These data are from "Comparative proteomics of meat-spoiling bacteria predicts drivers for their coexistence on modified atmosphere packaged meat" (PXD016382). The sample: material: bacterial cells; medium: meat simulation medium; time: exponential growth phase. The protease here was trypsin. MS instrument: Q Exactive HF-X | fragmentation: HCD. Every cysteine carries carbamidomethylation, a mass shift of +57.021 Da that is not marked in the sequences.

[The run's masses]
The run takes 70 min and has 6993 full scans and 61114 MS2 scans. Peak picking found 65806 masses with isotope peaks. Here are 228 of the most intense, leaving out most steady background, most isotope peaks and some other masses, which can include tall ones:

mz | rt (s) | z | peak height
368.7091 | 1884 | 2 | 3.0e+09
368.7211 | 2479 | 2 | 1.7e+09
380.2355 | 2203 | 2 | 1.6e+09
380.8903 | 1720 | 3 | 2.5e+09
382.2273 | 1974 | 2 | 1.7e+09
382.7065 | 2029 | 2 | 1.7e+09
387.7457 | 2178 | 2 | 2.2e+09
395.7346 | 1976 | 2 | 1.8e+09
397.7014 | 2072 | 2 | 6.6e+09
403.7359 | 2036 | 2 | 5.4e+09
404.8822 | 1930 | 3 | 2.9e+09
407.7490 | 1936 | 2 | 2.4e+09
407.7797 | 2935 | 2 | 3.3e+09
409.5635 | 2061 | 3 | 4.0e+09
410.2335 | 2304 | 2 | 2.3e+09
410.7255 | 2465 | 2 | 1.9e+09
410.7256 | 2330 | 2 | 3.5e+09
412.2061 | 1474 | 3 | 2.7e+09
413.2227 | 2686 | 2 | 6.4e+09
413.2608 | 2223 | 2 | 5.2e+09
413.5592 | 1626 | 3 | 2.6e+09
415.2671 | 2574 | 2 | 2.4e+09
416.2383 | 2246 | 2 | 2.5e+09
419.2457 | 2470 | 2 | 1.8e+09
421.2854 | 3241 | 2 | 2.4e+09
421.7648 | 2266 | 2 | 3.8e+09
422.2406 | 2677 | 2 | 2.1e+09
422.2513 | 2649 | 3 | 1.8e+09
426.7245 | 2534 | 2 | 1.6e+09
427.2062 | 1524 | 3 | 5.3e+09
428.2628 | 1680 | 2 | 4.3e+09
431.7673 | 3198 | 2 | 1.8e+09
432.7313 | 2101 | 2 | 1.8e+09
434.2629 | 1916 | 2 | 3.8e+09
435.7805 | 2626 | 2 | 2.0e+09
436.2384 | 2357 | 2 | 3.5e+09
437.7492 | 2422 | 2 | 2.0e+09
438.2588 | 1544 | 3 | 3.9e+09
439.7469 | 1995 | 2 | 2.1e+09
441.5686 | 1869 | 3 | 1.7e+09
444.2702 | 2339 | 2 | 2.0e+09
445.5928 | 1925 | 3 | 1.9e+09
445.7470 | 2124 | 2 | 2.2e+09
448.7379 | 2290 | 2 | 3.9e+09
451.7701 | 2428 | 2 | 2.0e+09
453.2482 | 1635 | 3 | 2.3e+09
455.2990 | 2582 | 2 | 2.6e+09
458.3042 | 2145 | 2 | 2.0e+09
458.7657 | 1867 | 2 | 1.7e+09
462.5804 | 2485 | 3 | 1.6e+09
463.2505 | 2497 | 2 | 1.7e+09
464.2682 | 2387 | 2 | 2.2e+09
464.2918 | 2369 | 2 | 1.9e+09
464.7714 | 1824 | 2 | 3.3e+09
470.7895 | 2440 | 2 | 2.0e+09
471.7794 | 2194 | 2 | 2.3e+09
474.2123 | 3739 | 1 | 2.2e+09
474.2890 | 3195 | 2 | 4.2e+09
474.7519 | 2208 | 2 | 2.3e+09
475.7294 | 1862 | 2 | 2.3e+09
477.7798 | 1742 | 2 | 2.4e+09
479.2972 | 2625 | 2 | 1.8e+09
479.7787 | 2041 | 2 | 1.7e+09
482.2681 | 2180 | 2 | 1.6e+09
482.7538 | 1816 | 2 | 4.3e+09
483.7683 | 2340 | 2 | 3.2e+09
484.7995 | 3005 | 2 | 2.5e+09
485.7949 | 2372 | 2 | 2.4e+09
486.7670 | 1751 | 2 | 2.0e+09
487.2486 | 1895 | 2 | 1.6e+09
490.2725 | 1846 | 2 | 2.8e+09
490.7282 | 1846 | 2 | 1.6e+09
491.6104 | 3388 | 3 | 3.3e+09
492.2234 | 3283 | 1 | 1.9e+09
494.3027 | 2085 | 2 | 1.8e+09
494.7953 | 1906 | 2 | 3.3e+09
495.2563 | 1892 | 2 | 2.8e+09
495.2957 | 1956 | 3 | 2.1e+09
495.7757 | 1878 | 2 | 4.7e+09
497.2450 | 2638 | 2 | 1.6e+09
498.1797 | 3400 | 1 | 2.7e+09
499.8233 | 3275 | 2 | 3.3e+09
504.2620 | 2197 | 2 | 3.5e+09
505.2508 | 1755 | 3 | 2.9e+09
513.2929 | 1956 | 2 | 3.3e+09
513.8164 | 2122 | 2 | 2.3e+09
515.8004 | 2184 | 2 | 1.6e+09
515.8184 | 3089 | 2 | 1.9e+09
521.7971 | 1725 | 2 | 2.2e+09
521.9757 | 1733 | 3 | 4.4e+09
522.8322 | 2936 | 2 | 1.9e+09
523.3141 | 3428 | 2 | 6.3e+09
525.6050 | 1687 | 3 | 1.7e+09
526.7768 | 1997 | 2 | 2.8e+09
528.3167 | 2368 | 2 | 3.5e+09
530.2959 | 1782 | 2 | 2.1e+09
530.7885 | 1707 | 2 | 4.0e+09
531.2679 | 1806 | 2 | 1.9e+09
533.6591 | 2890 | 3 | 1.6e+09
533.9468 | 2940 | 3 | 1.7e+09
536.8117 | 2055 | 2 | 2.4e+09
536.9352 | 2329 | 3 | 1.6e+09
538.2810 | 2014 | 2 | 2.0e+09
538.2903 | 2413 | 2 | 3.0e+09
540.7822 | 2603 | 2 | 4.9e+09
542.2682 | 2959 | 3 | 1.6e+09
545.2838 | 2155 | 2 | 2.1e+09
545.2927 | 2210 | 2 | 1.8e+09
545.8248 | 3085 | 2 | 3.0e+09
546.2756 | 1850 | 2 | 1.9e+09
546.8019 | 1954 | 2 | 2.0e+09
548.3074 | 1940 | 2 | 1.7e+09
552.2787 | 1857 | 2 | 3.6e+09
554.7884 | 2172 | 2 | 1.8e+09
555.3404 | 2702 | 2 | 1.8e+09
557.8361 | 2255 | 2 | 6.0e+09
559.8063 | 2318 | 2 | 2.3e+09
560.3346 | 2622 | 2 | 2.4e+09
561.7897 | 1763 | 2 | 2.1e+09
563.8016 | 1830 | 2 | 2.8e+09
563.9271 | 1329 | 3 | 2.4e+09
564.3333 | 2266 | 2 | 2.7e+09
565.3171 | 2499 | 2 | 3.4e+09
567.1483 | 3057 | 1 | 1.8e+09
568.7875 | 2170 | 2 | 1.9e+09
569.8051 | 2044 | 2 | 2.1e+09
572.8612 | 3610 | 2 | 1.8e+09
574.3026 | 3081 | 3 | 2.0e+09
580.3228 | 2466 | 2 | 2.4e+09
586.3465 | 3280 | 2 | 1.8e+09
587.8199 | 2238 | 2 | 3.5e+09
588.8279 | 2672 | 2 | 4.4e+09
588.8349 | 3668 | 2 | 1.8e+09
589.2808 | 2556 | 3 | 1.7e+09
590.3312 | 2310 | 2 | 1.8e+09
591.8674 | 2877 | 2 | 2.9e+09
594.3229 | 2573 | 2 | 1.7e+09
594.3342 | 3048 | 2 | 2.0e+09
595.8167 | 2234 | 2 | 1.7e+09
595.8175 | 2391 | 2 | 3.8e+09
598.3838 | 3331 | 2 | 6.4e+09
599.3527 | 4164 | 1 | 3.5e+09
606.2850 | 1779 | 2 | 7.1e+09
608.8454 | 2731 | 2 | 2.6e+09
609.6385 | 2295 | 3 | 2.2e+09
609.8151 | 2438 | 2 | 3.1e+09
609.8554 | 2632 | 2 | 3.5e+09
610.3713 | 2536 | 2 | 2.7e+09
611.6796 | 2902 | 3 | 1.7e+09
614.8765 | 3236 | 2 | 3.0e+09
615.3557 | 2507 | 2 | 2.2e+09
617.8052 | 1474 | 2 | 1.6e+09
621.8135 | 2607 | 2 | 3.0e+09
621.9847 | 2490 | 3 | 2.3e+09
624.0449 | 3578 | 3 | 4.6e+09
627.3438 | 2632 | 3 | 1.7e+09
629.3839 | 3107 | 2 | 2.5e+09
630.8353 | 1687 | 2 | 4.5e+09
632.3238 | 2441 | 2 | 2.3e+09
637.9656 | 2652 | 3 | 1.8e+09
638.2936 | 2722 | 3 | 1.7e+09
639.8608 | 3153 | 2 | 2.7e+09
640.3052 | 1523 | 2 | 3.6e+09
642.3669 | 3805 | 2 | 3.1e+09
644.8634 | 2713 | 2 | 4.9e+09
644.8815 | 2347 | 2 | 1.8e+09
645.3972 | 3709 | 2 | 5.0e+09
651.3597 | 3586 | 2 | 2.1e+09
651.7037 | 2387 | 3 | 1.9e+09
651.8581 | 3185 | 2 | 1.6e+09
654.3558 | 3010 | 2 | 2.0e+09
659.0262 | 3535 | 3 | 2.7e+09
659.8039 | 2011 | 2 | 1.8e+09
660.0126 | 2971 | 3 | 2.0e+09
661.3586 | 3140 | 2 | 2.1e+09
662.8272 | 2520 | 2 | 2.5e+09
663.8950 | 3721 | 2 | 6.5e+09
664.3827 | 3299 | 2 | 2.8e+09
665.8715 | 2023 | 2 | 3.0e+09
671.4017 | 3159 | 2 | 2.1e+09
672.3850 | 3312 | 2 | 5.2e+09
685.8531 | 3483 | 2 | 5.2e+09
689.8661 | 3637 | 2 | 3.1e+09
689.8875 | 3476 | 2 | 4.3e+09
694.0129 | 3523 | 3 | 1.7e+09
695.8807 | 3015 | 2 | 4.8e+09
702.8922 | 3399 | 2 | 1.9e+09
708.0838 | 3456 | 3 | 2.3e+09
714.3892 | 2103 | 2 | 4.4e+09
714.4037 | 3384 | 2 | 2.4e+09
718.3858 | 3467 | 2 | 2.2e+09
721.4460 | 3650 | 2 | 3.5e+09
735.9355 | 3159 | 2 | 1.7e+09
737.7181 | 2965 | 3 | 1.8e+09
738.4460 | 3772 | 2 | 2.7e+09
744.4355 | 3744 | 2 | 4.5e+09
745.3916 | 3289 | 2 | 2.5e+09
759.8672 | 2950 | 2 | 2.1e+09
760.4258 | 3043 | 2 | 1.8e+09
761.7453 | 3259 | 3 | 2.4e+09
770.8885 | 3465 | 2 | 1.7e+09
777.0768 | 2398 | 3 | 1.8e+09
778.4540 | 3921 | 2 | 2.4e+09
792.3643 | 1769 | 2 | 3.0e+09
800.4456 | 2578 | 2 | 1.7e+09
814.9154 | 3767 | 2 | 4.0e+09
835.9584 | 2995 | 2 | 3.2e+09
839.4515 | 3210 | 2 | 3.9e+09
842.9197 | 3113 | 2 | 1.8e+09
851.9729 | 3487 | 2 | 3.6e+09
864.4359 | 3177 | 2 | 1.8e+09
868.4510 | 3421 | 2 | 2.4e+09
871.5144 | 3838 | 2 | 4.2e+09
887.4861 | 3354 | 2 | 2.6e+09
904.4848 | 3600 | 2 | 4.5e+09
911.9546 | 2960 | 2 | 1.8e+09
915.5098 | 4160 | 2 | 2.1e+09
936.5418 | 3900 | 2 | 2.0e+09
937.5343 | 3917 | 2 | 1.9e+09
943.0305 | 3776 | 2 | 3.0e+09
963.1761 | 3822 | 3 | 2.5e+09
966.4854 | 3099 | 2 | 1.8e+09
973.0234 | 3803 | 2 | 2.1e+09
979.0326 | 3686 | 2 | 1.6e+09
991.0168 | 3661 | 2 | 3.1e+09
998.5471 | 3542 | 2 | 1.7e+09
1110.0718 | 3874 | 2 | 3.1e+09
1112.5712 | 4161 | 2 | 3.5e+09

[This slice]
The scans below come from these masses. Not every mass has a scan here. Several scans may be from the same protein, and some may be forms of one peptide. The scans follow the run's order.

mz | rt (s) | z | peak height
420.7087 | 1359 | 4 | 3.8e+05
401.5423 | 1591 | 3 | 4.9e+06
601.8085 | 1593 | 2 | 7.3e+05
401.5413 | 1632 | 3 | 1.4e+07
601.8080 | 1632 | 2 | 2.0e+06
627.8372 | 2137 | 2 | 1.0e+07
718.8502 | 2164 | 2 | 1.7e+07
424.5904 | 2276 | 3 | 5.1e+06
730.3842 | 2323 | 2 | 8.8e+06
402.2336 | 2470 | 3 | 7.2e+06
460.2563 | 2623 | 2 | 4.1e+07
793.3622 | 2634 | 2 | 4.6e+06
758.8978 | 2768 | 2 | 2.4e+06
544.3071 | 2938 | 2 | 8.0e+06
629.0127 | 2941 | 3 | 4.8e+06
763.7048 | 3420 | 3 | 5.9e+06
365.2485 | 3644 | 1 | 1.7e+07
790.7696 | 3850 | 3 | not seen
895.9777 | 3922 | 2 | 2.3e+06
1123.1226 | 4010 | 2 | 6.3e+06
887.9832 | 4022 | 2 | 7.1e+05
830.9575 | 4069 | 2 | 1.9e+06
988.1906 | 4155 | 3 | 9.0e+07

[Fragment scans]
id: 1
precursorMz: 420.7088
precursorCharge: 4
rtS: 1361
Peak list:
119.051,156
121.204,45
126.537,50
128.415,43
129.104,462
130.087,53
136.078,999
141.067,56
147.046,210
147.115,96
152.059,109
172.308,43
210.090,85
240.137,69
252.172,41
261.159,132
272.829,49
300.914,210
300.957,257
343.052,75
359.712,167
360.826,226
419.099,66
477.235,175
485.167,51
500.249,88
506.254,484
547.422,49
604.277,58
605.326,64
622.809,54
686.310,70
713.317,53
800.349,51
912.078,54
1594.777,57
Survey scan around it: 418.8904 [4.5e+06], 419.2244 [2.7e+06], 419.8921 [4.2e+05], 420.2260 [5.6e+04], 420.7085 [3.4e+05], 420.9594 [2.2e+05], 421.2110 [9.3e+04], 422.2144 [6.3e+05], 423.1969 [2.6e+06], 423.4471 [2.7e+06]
Assignments: nothing assigned
Ranked matches: not identified

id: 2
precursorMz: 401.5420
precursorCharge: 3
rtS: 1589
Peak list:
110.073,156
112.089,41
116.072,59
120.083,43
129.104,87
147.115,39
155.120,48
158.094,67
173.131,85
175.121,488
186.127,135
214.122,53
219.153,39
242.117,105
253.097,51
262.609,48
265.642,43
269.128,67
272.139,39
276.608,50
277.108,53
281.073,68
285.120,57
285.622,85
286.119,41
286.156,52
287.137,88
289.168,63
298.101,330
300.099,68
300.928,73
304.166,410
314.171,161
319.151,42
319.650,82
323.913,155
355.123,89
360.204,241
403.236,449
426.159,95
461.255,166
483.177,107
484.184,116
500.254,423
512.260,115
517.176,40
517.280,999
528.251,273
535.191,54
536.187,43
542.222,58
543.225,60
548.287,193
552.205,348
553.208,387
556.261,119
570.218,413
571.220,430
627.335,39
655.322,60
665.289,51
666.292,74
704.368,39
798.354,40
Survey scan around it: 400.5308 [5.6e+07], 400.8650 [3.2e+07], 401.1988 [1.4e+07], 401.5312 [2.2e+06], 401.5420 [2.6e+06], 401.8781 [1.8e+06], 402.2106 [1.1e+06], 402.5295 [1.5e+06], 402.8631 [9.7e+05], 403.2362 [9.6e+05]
Assignments: 175.12 (y1) | 289.17 (y2) | 360.20 (y3) | 461.26 (y4) | 548.29 (y5) | 704.37 (y7) | 556.26 (b5) | 655.32 (b6) | 158.09 (y1-NH3) | 272.14 (y2-NH3) | 265.64 (y5-H2O^2) | 319.65 (b6-NH3^2) | 219.15 (a2) | 627.34 (a6) | 110.07 (imm H) | 112.09 (imm R-NH3) | 120.08 (imm F)
Ranked matches:
1) VFHN(+0.98)GVSTANR (90%)

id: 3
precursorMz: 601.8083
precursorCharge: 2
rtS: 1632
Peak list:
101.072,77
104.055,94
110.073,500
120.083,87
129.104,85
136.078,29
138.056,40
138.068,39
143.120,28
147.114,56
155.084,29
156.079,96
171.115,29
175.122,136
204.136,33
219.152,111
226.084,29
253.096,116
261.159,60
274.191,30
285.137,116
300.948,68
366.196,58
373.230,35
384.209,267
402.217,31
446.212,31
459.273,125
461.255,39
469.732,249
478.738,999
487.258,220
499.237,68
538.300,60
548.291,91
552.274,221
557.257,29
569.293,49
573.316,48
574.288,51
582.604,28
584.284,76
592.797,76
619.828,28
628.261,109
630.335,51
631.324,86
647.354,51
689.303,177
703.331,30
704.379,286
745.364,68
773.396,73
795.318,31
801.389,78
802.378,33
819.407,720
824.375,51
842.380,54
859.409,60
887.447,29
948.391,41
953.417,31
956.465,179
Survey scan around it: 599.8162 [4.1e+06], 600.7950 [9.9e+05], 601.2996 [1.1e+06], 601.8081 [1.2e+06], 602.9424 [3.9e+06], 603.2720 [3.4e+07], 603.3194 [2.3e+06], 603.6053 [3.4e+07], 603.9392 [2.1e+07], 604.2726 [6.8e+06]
Same neutral mass as scan 2, in a different charge state. The peaks in common include scan 2's y1, y4, y5 and y7.
Assignments: 175.12 (y1) | 461.26 (y4) | 548.29 (y5) | 647.35 (y6) | 704.38 (y7) | 819.41 (y8) | 956.47 (y9) | 478.74 (y9^2) | 552.27 (y10^2) | 384.21 (b3) | 499.24 (b4) | 630.34 (y6-NH3) | 802.38 (y8-NH3) | 469.73 (y9-H2O^2) | 366.20 (b3-H2O) | 219.15 (a2) | 592.80 (p-H2O^2) | 253.10 (internal-HN(+0.98)) | 285.14 (internal-FH) | 110.07 (imm H) | 120.08 (imm F)
Ranked matches:
1) VFHN(+0.98)GVSTANR (99%)

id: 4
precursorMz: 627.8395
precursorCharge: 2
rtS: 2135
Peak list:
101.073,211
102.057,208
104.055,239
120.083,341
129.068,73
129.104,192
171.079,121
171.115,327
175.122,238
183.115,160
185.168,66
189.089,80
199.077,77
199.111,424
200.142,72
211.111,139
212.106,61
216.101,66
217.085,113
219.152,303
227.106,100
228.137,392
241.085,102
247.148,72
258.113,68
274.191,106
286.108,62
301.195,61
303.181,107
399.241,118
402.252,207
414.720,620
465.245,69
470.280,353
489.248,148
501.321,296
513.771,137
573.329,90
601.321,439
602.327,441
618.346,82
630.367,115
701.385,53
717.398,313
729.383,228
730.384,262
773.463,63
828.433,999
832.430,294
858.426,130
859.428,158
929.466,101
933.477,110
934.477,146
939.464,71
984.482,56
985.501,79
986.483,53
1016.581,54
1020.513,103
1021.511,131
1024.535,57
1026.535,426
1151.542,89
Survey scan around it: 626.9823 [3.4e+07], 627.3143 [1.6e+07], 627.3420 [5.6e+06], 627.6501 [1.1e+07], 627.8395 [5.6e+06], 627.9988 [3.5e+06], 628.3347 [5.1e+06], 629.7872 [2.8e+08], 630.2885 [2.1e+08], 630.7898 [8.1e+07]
Assignments: 175.12 (y1) | 303.18 (y2) | 489.25 (y4) | 828.43 (y7) | 414.72 (y7^2) | 465.25 (y8^2) | 1026.54 (y9) | 513.77 (y9^2) | 228.14 (b2) | 211.11 (b2-NH3) | 933.48 (b9-H2O) | 200.14 (a2) | 101.07 (imm Q) | 102.06 (imm E) | 934.48 (b9-H2O M+1)
Ranked matches:
1) LNPTPEIGEQR as its M+1 isotope (99%)

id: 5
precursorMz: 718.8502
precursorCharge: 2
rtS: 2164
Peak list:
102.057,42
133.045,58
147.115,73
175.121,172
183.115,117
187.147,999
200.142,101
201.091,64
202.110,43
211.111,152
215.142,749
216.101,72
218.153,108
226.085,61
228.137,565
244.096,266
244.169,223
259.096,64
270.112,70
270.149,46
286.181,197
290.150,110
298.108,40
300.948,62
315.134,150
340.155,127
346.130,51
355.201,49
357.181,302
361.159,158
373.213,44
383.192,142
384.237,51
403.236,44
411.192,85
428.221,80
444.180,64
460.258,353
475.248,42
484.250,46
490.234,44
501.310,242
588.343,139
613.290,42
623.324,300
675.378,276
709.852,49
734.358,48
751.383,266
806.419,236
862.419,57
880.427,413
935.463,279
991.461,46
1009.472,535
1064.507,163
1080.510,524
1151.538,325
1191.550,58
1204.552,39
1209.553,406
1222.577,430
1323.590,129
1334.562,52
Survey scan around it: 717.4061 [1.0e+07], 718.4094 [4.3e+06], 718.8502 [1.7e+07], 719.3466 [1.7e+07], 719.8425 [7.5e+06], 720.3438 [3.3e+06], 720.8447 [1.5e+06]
Assignments: 175.12 (y1) | 290.15 (y2) | 403.24 (y3) | 460.26 (y4) | 623.32 (y5) | 751.38 (y6) | 880.43 (y7) | 1009.47 (y8) | 1080.51 (y9) | 1209.55 (y10) | 1323.59 (y11) | 228.14 (b2) | 357.18 (b3) | 428.22 (b4) | 734.36 (y6-NH3) | 862.42 (y7-H2O) | 991.46 (y8-H2O) | 1191.55 (y10-H2O) | 211.11 (b2-NH3) | 340.16 (b3-NH3) | 411.19 (b4-NH3) | 200.14 (a2) | 201.09 (internal-EA) | 216.10 (internal-NE-CO) | 226.09 (internal-NE-H2O) | 244.10 (internal-NE) | 259.10 (internal-EE) | 315.13 (internal-NEA) | 444.18 (internal-NEAE) | 102.06 (imm E)
Ranked matches:
1) INEAEEQYGLDR (99%)
Probably co-isolated: TLASEEMSSPSVAK, charge 2, m/z 718.86; its peaks: 147.12 (y1) | 215.14 (b2) | 218.15 (y2) | 286.18 (b3) | 373.21 (b4) | 501.31 (y5) | 588.34 (y6) | 675.38 (y7) | 806.42 (y8) | 935.46 (y9) | 1064.51 (y10) | 1151.54 (y11) | 1222.58 (y12)

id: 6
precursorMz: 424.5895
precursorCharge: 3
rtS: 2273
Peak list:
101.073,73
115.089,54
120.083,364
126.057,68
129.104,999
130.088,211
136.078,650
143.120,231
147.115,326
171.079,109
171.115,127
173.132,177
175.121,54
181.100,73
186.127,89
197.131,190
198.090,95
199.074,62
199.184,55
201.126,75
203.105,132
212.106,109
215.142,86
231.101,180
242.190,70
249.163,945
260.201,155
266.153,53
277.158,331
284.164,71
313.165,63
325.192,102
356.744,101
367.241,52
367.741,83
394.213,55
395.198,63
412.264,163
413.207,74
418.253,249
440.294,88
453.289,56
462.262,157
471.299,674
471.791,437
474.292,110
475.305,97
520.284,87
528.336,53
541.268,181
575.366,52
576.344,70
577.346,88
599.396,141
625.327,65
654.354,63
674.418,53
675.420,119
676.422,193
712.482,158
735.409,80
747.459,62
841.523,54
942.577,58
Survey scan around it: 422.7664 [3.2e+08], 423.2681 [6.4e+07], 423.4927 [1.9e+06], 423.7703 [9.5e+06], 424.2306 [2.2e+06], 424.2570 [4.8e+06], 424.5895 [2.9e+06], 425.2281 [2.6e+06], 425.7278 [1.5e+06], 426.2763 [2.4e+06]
Assignments: 147.12 (y1) | 260.20 (y2) | 471.30 (y4) | 599.40 (y5) | 712.48 (y6) | 356.74 (y6^2) | 841.52 (y7) | 942.58 (y8) | 471.79 (y8^2) | 528.34 (y9^2) | 129.10 (y1-H2O) | 130.09 (y1-NH3) | 242.19 (y2-H2O) | 453.29 (y4-H2O) | 412.26 (y7-H2O^2) | 198.09 (b2-H2O) | 199.07 (b2-NH3) | 413.21 (b4-NH3) | 541.27 (b5-H2O) | 654.35 (b6-H2O) | 101.07 (a1) | 418.25 (p-H2O^3) | 325.19 (internal-PNL)
Ranked matches:
1) QSITELKPNLK as its M+1 isotope (99%)

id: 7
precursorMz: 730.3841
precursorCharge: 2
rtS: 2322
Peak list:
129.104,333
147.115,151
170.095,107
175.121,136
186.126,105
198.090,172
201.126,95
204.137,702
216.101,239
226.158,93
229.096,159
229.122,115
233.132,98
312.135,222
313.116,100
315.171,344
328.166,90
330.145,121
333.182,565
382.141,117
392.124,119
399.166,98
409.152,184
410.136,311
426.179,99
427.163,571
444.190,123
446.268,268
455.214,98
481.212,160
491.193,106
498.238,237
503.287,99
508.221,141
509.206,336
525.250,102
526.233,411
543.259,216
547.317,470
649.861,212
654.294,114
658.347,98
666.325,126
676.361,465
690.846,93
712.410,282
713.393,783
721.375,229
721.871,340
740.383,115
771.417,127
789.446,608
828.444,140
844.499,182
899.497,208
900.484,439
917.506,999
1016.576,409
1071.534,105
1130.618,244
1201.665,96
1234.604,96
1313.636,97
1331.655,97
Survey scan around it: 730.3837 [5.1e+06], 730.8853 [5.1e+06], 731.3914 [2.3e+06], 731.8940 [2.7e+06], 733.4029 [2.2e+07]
Assignments: 147.12 (y1) | 204.14 (y2) | 333.18 (y3) | 446.27 (y4) | 547.32 (y5) | 676.36 (y6) | 789.45 (y7) | 917.51 (y8) | 1016.58 (y9) | 1130.62 (y10) | 216.10 (b3) | 330.15 (b4) | 444.19 (b5) | 543.26 (b6) | 129.10 (y1-H2O) | 186.13 (y2-H2O) | 315.17 (y3-H2O) | 658.35 (y6-H2O) | 899.50 (y8-H2O) | 900.48 (y8-NH3) | 198.09 (b3-H2O) | 312.14 (b4-H2O) | 313.12 (b4-NH3) | 426.18 (b5-H2O) | 427.16 (b5-NH3) | 525.25 (b6-H2O) | 526.23 (b6-NH3) | 654.29 (b7-NH3) | 721.38 (p-H2O^2) | 721.87 (p-NH3^2) | 229.10 (internal-NN) | 328.17 (internal-NNV)
Ranked matches:
1) GGTNNVQLETIEGK (99%)

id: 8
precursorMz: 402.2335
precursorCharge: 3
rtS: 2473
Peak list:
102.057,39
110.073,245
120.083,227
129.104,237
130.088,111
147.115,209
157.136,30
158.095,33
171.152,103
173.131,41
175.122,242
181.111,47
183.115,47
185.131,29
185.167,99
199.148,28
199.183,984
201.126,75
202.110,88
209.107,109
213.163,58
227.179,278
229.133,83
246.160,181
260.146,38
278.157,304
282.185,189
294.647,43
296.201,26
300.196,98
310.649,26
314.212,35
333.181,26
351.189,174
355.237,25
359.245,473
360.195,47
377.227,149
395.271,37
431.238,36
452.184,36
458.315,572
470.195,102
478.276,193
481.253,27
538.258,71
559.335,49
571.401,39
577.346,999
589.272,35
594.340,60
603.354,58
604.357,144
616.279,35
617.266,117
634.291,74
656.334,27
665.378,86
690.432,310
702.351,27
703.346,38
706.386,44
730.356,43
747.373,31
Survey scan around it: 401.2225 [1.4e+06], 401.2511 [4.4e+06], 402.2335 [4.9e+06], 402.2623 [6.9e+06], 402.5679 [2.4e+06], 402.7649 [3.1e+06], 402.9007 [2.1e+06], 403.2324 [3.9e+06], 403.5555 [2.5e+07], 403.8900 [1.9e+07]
Assignments: 175.12 (y1) | 246.16 (y2) | 359.25 (y3) | 458.32 (y4) | 571.40 (y5) | 634.29 (b5) | 747.37 (b6) | 158.10 (y1-NH3) | 229.13 (y2-NH3) | 470.20 (b4-NH3) | 616.28 (b5-H2O) | 617.27 (b5-NH3) | 730.36 (b6-NH3) | 120.08 (imm F)
Ranked matches:
1) QDKDFIVIAR (99%)
Probably co-isolated: IIVTVMK, charge 2, m/z 402.26; its peaks: 147.12 (y1) | 227.18 (b2) | 278.16 (y2) | 377.23 (y3) | 478.28 (y4) | 577.35 (y5) | 690.43 (y6)

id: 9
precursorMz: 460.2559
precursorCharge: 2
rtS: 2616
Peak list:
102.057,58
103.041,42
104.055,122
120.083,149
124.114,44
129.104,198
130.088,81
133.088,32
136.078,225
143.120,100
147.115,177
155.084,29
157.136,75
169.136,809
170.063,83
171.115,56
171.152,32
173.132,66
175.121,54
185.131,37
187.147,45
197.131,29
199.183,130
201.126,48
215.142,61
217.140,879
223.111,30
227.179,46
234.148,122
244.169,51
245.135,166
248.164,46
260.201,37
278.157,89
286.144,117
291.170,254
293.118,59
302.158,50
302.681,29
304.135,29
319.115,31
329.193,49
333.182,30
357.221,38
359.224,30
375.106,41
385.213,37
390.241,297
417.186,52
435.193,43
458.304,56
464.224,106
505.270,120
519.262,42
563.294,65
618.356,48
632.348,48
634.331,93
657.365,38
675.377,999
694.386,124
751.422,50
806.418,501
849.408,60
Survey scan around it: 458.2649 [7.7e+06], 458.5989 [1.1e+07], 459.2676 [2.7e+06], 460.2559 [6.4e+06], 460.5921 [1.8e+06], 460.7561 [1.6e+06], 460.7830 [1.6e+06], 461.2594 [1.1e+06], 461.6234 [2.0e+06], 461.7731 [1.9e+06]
Assignments: 147.12 (y1) | 234.15 (y2) | 291.17 (y3) | 390.24 (y4) | 505.27 (y5) | 618.36 (y6) | 675.38 (y7) | 806.42 (y8) | 245.14 (b2) | 302.16 (b3) | 129.10 (y1-H2O) | 130.09 (y1-NH3) | 657.37 (y7-H2O) | 217.14 (a2) | 143.12 (internal-GL-CO) | 171.12 (internal-GL) | 286.14 (internal-GLD) | 385.21 (internal-GLDV) | 417.19 (internal-MGLD) | 104.06 (imm M)
Ranked matches:
1) IMGLDVGSK (99%)

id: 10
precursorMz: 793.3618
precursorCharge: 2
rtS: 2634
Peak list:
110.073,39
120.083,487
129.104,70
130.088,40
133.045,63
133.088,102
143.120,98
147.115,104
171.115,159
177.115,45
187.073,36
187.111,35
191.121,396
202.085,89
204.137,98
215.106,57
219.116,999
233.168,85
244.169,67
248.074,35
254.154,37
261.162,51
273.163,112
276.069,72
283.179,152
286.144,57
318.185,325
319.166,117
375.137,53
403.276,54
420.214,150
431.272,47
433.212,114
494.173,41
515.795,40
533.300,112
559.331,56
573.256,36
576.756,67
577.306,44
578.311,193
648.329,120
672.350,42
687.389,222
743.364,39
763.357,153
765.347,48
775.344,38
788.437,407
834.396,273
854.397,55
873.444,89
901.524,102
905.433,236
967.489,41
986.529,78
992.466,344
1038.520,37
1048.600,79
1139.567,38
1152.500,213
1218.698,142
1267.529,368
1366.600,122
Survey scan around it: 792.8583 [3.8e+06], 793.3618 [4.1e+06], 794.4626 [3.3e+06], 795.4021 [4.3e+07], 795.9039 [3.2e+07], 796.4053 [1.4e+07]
Assignments: 147.12 (y1) | 854.40 (y6) | 967.49 (y7) | 1038.52 (y8) | 1139.57 (y9) | 202.09 (b2) | 129.10 (y1-H2O) | 130.09 (y1-NH3) | 110.07 (imm H) | 120.08 (imm F)
Ranked matches:
1) SNEDTAIMHFYEK as its M+1 isotope (55%)
2) anything else (45%)

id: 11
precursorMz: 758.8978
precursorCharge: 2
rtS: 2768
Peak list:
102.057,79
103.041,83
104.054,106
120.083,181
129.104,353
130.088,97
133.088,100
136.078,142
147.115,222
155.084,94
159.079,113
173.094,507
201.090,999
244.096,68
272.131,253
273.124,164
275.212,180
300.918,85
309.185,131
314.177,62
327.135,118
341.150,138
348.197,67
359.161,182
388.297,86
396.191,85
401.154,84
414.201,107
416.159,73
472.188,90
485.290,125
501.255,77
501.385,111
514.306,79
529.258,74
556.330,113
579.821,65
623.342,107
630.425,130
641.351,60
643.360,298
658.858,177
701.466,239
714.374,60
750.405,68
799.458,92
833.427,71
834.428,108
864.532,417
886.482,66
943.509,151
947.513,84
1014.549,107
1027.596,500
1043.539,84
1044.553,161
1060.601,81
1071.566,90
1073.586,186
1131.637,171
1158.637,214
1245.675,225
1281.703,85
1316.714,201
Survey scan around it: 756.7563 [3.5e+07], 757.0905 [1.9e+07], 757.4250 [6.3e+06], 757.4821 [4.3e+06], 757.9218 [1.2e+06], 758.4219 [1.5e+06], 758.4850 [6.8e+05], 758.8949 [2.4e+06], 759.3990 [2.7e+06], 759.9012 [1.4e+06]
Assignments: 147.12 (y1) | 275.21 (y2) | 388.30 (y3) | 501.39 (y4) | 630.43 (y5) | 701.47 (y6) | 864.53 (y7) | 1027.60 (y8) | 514.31 (y8^2) | 1158.64 (y9) | 579.82 (y9^2) | 1245.68 (y10) | 623.34 (y10^2) | 1316.71 (y11) | 658.86 (y11^2) | 201.09 (b2) | 272.13 (b3) | 359.16 (b4) | 129.10 (y1-H2O) | 130.09 (y1-NH3) | 714.37 (y12-H2O^2) | 341.15 (b4-H2O) | 472.19 (b5-H2O) | 173.09 (a2) | 159.08 (internal-AS) | 314.18 (internal-AEL) | 102.06 (imm E) | 104.05 (imm M) | 136.08 (imm Y)
Ranked matches:
1) AEASMYYAELLKK (99%)

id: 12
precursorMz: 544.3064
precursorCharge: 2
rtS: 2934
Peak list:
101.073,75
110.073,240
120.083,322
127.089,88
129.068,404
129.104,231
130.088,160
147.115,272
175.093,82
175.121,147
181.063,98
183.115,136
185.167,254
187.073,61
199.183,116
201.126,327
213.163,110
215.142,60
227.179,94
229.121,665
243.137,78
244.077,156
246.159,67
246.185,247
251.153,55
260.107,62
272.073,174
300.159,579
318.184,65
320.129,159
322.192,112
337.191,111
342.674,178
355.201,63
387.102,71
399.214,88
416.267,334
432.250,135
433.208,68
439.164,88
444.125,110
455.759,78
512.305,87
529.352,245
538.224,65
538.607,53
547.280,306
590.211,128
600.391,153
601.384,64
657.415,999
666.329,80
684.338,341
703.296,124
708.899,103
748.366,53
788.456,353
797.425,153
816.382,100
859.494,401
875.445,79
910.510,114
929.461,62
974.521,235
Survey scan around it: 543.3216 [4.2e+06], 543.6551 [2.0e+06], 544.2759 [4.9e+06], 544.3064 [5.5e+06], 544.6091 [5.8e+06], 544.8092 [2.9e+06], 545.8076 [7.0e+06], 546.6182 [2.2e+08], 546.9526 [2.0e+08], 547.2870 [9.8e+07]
Assignments: 175.12 (y1) | 246.16 (y2) | 416.27 (y4) | 529.35 (y5) | 600.39 (y6) | 657.42 (y7) | 788.46 (y8) | 859.49 (y9) | 974.52 (y10) | 229.12 (b2) | 300.16 (b3) | 201.13 (a2)
Ranked matches:
1) LDAMGAIGIAR (99%)

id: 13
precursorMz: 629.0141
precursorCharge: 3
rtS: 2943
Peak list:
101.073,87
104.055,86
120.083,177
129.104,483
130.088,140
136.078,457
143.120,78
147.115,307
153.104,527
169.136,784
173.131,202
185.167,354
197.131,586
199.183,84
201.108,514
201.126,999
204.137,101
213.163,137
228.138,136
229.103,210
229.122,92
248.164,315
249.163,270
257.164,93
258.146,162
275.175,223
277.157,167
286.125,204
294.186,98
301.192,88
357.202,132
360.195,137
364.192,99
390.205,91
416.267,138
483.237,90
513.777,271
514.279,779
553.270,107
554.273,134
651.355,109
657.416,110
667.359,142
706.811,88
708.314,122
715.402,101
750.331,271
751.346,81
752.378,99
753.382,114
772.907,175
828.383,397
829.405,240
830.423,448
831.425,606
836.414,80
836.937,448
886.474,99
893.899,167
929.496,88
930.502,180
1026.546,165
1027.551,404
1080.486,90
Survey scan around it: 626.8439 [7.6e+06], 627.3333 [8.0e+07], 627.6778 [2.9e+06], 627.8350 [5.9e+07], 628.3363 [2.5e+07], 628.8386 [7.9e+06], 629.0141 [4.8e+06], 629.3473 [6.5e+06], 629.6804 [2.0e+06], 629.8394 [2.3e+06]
Against scan 12, this peptide measures about 797.42 Da heavier. The peaks in common include that scan's y4 and y7. Moved by the same mass: scan 12's b2 to 1026.55 (b9 here).
Assignments: 416.27 (y4) | 657.42 (y7) | 772.91 (y15^2) | 836.94 (y16^2) | 886.47 (y17^2) | 213.16 (b2) | 1026.55 (b9) | 513.78 (b9^2) | 185.17 (a2) | 101.07 (imm Q) | 104.06 (imm M)
Ranked matches:
1) IVQDADRLDAMGAIGIAR (90%)

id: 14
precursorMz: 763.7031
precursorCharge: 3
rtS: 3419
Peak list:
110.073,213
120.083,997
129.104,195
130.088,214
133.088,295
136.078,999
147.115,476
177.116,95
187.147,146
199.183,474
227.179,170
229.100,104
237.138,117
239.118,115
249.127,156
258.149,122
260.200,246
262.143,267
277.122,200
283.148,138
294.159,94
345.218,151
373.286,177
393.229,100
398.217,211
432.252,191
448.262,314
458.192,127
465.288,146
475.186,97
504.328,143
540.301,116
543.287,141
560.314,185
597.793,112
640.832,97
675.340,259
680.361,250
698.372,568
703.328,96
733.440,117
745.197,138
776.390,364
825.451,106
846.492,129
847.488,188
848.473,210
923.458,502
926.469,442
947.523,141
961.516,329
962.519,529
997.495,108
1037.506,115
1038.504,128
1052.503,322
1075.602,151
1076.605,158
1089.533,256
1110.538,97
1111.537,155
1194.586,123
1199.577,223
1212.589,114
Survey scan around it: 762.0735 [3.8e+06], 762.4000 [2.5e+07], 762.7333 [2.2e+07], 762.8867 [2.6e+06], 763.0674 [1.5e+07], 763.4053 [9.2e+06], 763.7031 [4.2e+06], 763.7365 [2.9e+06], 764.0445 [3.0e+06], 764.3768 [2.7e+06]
Assignments: 147.12 (y1) | 262.14 (y2) | 432.25 (y4) | 560.31 (y5) | 675.34 (y6) | 776.39 (y7) | 923.46 (y8) | 1052.50 (y9) | 1199.58 (y10) | 237.14 (b2) | 294.16 (b3) | 393.23 (b4) | 540.30 (b5) | 698.37 (b7) | 398.22 (b8^2) | 926.47 (b9) | 1089.53 (b10) | 129.10 (y1-H2O) | 130.09 (y1-NH3) | 543.29 (y5-NH3) | 680.36 (b7-H2O) | 249.13 (internal-FT) | 277.12 (internal-FE) | 110.07 (imm H) | 120.08 (imm F) | 136.08 (imm Y)
Ranked matches:
1) VHGVFSAPMYFEFTDQGIDK as its M+1 isotope (99%)

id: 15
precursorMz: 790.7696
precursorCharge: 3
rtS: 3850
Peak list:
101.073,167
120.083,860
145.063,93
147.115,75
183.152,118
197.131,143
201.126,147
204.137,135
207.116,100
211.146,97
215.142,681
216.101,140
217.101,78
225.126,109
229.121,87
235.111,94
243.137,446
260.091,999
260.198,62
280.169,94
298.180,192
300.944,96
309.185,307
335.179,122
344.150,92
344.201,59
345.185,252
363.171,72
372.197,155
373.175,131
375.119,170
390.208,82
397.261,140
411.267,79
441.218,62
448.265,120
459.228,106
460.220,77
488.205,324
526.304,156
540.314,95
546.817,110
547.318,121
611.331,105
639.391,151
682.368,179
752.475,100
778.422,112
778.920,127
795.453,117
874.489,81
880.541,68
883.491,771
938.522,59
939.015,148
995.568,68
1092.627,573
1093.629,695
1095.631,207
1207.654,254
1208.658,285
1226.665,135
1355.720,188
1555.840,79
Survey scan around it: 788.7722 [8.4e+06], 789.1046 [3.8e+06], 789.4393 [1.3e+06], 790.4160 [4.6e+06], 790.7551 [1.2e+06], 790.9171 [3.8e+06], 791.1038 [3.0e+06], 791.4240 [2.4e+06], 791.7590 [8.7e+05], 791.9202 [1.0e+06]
Assignments: 147.12 (y1) | 260.20 (y2) | 397.26 (y3) | 526.30 (y4) | 639.39 (y5) | 752.48 (y6) | 880.54 (y7) | 1095.63 (y9) | 1226.67 (y10) | 1355.72 (y11) | 1555.84 (y13) | 778.42 (y13^2) | 883.49 (y15^2) | 243.14 (b2) | 390.21 (b3) | 1208.66 (y10-H2O) | 874.49 (y15-H2O^2) | 938.52 (y16-H2O^2) | 939.02 (y16-NH3^2) | 225.13 (b2-H2O) | 372.20 (b3-H2O) | 459.23 (b4-H2O) | 215.14 (a2) | 183.15 (internal-PL-CO) | 201.13 (internal-LS) | 207.12 (internal-FS-CO) | 211.15 (internal-PL) | 216.10 (internal-SQ) | 217.10 (internal-FS-H2O) | 235.11 (internal-FS) | 280.17 (internal-PLS-H2O) | 298.18 (internal-PLS) | 363.17 (internal-FSQ) | 411.27 (internal-PLSI) | 540.31 (internal-PLSIE) | 101.07 (imm Q) | 120.08 (imm F) | 778.92 (y13^2 M+1)
Ranked matches:
1) ELFSQPLSIEMSQQILEHLK (90%)
Probably co-isolated: SGDIDPSLIAYLMGK, charge 2, m/z 790.41; its peaks: 145.06 (b2) | 204.14 (y2) | 260.09 (b3) | 335.18 (y3) | 373.18 (b4) | 448.27 (y4) | 488.21 (b5) | 611.33 (y5) | 682.37 (y6) | 795.45 (y7) | 995.57 (y9) | 1092.63 (y10) | 1207.65 (y11)

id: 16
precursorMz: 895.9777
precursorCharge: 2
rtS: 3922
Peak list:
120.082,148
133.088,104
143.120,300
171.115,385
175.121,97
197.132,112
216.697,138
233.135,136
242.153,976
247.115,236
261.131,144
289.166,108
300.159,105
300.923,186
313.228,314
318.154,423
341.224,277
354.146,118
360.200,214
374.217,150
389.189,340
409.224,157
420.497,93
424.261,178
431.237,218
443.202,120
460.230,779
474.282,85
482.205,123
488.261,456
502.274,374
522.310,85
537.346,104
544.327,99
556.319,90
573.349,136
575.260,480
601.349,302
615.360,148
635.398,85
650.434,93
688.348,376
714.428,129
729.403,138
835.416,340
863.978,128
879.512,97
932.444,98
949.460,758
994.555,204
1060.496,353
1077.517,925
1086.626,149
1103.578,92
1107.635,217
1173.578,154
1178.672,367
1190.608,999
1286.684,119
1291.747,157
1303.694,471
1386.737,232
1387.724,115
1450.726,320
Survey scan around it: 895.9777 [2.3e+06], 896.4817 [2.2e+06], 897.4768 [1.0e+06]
Assignments: 289.17 (y2) | 460.23 (y4) | 575.26 (y5) | 688.35 (y6) | 835.42 (y7) | 949.46 (y8) | 1077.52 (y9) | 1190.61 (y10) | 1303.69 (y11) | 1450.73 (y12) | 171.12 (b2) | 242.15 (b3) | 341.22 (b4) | 488.26 (b5) | 601.35 (b6) | 714.43 (b7) | 443.20 (y4-NH3) | 932.44 (y8-NH3) | 1060.50 (y9-NH3) | 1173.58 (y10-NH3) | 1386.74 (y12-CH4SO) | 424.26 (b5-CH4SO) | 537.35 (b6-CH4SO) | 650.43 (b7-CH4SO) | 143.12 (a2) | 313.23 (a4) | 573.35 (a6) | 863.98 (p-CH4SO^2) | 233.14 (internal-M(+15.99)I-CO) | 247.12 (internal-VM(+15.99)) | 261.13 (internal-M(+15.99)I) | 318.15 (internal-AVM(+15.99)) | 360.20 (internal-VM(+15.99)I) | 374.22 (internal-M(+15.99)IL) | 389.19 (internal-AAVM(+15.99)) | 431.24 (internal-AVM(+15.99)I) | 502.27 (internal-M(+15.99)ILQ) | 120.08 (imm F)
Ranked matches:
1) VAAVM(+15.99)ILQNFLDGNRN (99%)
Probably co-isolated: ENQQLALDMLLLAYR, charge 2, m/z 895.99; its peaks: 175.12 (y1) | 409.22 (y3) | 522.31 (y4) | 635.40 (y5) | 994.56 (y8) | 1107.64 (y9) | 1178.67 (y10)

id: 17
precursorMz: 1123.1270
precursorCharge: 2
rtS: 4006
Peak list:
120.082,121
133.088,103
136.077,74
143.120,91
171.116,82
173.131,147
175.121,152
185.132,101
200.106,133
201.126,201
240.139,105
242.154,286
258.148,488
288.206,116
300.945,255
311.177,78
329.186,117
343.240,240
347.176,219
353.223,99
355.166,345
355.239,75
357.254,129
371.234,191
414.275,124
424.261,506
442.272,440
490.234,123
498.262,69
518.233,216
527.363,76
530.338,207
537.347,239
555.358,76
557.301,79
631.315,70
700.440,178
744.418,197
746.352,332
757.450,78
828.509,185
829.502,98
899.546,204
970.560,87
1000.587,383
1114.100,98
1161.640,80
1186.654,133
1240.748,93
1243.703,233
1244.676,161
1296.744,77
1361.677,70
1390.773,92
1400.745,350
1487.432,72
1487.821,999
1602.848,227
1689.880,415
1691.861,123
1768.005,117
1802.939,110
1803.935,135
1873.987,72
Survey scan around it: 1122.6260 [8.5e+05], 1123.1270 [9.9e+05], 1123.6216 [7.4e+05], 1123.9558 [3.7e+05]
Assignments: 175.12 (y1) | 288.21 (y2) | 530.34 (y4) | 700.44 (y6) | 828.51 (y7) | 899.55 (y8) | 1000.59 (y9) | 1186.65 (y10) | 1243.70 (y11) | 1390.77 (y12) | 1487.82 (y13) | 744.42 (y13^2) | 1602.85 (y14) | 1689.88 (y15) | 1802.94 (y16) | 1873.99 (y17) | 201.13 (b2) | 258.15 (b3) | 371.23 (b4) | 442.27 (b5) | 555.36 (b6) | 240.14 (b3-H2O) | 353.22 (b4-H2O) | 424.26 (b5-H2O) | 537.35 (b6-H2O) | 173.13 (a2) | 343.24 (a4) | 414.28 (a5) | 527.36 (a6) | 1114.10 (p-NH3^2) | 143.12 (internal-GI-CO) | 171.12 (internal-GI) | 185.13 (internal-IA) | 200.11 (internal-AQ) | 242.15 (internal-GIA) | 355.24 (internal-GIAI) | 120.08 (imm F) | 1803.94 (y16 M+1)
Ranked matches:
1) TVGIAISDPFGWTAQGIEIIR as its M+1 isotope (99%)

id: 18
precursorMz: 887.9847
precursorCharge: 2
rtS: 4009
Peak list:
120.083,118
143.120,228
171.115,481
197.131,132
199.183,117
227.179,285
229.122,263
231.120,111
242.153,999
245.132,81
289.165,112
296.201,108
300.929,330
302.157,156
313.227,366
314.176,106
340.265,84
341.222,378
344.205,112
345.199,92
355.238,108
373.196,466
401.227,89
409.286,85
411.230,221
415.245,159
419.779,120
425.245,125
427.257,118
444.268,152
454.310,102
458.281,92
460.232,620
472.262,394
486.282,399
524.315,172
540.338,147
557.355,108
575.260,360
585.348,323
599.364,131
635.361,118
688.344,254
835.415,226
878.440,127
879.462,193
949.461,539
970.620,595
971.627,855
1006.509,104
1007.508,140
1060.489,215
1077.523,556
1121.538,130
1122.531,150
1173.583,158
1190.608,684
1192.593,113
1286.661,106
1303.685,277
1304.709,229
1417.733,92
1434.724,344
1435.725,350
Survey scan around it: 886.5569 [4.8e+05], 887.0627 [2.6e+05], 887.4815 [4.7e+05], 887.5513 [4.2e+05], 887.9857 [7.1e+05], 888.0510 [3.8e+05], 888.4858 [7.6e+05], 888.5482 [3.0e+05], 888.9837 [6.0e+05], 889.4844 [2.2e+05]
Relative to scan 16, the neutral mass is about 15.99 Da lighter. Shared peaks include scan 16's y4, y5, y6, y7, y8, y9, y10 and y11. Moved by the same mass: scan 16's y12 to 1434.72.
Assignments: 289.17 (y2) | 460.23 (y4) | 575.26 (y5) | 688.34 (y6) | 835.42 (y7) | 949.46 (y8) | 1077.52 (y9) | 1190.61 (y10) | 1303.69 (y11) | 1434.72 (y12) | 171.12 (b2) | 242.15 (b3) | 341.22 (b4) | 472.26 (b5) | 585.35 (b6) | 1060.49 (y9-NH3) | 1173.58 (y10-NH3) | 1286.66 (y11-NH3) | 143.12 (a2) | 313.23 (a4) | 444.27 (a5) | 557.36 (a6) | 879.46 (p-NH3^2) | 199.18 (internal-IL-CO) | 227.18 (internal-IL) | 229.12 (internal-LD) | 231.12 (internal-VM) | 245.13 (internal-MI) | 302.16 (internal-AVM) | 344.21 (internal-VMI) | 355.24 (internal-ILQ) | 373.20 (internal-AAVM) | 415.25 (internal-AVMI) | 486.28 (internal-MILQ) | 120.08 (imm F) | 1435.73 (y12 M+1)
Ranked matches:
1) VAAVMILQNFLDGNRN (99%)

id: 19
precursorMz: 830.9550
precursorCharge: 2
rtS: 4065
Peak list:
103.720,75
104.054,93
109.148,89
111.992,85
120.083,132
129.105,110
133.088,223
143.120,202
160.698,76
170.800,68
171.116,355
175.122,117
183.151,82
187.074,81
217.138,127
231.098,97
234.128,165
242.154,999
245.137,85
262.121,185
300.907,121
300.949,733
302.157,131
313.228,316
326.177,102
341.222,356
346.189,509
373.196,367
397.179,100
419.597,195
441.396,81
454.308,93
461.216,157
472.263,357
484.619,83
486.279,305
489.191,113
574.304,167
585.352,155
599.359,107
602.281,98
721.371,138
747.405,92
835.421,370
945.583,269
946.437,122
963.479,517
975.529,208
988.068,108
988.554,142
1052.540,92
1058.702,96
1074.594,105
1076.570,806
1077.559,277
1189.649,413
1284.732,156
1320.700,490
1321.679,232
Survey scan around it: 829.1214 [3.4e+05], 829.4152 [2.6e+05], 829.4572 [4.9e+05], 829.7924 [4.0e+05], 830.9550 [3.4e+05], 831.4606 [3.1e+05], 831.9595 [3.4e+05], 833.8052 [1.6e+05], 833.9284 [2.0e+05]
Compared with scan 18, this peptide measures about 114.06 Da lighter. Shared peaks include that scan's b2, b3, b4, b5 and b6. Moved by the same mass: scan 18's y7 to 721.37 (y6 here), y8 to 835.42 (y7 here), y9 to 963.48 (y8 here), y10 to 1076.57 (y9 here), y11 to 1189.65 (y10 here).
Assignments: 175.12 (y1) | 346.19 (y3) | 461.22 (y4) | 574.30 (y5) | 721.37 (y6) | 835.42 (y7) | 963.48 (y8) | 1076.57 (y9) | 1189.65 (y10) | 1320.70 (y11) | 171.12 (b2) | 242.15 (b3) | 341.22 (b4) | 472.26 (b5) | 585.35 (b6) | 143.12 (a2) | 313.23 (a4) | 234.13 (internal-NF-CO) | 245.14 (internal-MI) | 262.12 (internal-NF) | 302.16 (internal-AVM) | 373.20 (internal-AAVM) | 486.28 (internal-MILQ) | 104.05 (imm M) | 120.08 (imm F)
Ranked matches:
1) VAAVMILQNFLDGNR (99%)

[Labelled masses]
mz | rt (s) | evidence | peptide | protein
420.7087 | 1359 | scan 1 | unknown | -
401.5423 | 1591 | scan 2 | VFHN(+0.98)GVSTANR | rnpA
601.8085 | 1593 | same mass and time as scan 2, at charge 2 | VFHN(+0.98)GVSTANR | rnpA
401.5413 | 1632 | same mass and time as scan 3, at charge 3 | VFHN(+0.98)GVSTANR | rnpA
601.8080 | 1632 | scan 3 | VFHN(+0.98)GVSTANR | rnpA
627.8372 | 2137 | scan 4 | LNPTPEIGEQR as its M+1 isotope | HD domain-containing protein (A0A5F0MS25)
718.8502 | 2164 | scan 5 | INEAEEQYGLDR | Putative pre-16S rRNA nuclease (A0A2R8A1L7)
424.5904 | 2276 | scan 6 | QSITELKPNLK as its M+1 isotope | rnpA
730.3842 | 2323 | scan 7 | GGTNNVQLETIEGK | HD domain-containing protein (A0A5F0MS25)
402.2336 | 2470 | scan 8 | QDKDFIVIAR | rnpA
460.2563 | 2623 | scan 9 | IMGLDVGSK | Putative pre-16S rRNA nuclease (A0A2R8A1L7)
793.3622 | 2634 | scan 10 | SNEDTAIMHFYEK as its M+1 isotope (uncertain) | HD domain-containing protein (A0A5F0MS25), if the peptide is right
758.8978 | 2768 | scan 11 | AEASMYYAELLKK | Putative pre-16S rRNA nuclease (A0A2R8A1L7)
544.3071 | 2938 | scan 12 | LDAMGAIGIAR | HD domain-containing protein (A0A5F0MS25)
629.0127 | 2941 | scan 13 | IVQDADRLDAMGAIGIAR | HD domain-containing protein (A0A5F0MS25)
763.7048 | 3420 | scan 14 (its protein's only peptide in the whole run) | VHGVFSAPMYFEFTDQGIDK as its M+1 isotope | HAD family hydrolase (A0A7Z8CY30) (rests on one peptide)
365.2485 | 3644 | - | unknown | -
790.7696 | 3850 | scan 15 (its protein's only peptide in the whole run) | ELFSQPLSIEMSQQILEHLK | HAD family hydrolase (A0A7Z8CY30) (rests on one peptide)
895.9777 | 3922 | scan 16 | VAAVM(+15.99)ILQNFLDGNRN | Putative pre-16S rRNA nuclease (A0A2R8A1L7)
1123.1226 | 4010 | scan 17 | TVGIAISDPFGWTAQGIEIIR as its M+1 isotope | Putative pre-16S rRNA nuclease (A0A2R8A1L7)
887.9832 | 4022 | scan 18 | VAAVMILQNFLDGNRN | Putative pre-16S rRNA nuclease (A0A2R8A1L7)
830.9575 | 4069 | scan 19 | VAAVMILQNFLDGNR | Putative pre-16S rRNA nuclease (A0A2R8A1L7)
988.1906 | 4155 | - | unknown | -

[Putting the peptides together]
- Scans 2, 3, 6 and 8: 3 peptides of Ribonuclease P protein component (rnpA, A0A2R8A454). These scans cover residues 16-26 and 66-86 of its 112 residues.
- Scans 4, 7, 12 and 13: 4 peptides of HD domain-containing protein (CKN69_10995, A0A5F0MS25). These scans cover residues 69-79 and 108-139 of its 220 residues. Scan 10 may belong here too.
- Scans 5, 9, 11, 16, 17, 18 and 19: 6 peptides of Putative pre-16S rRNA nuclease (CKN69_11370, A0A2R8A1L7). These scans cover residues 3-44, 73-85 and 125-140 of its 140 residues.
- Scans 14 and 15: 2 peptides of HAD family hydrolase (CKN69_08645, A0A7Z8CY30). These scans cover residues 82-101 and 189-208 of its 279 residues.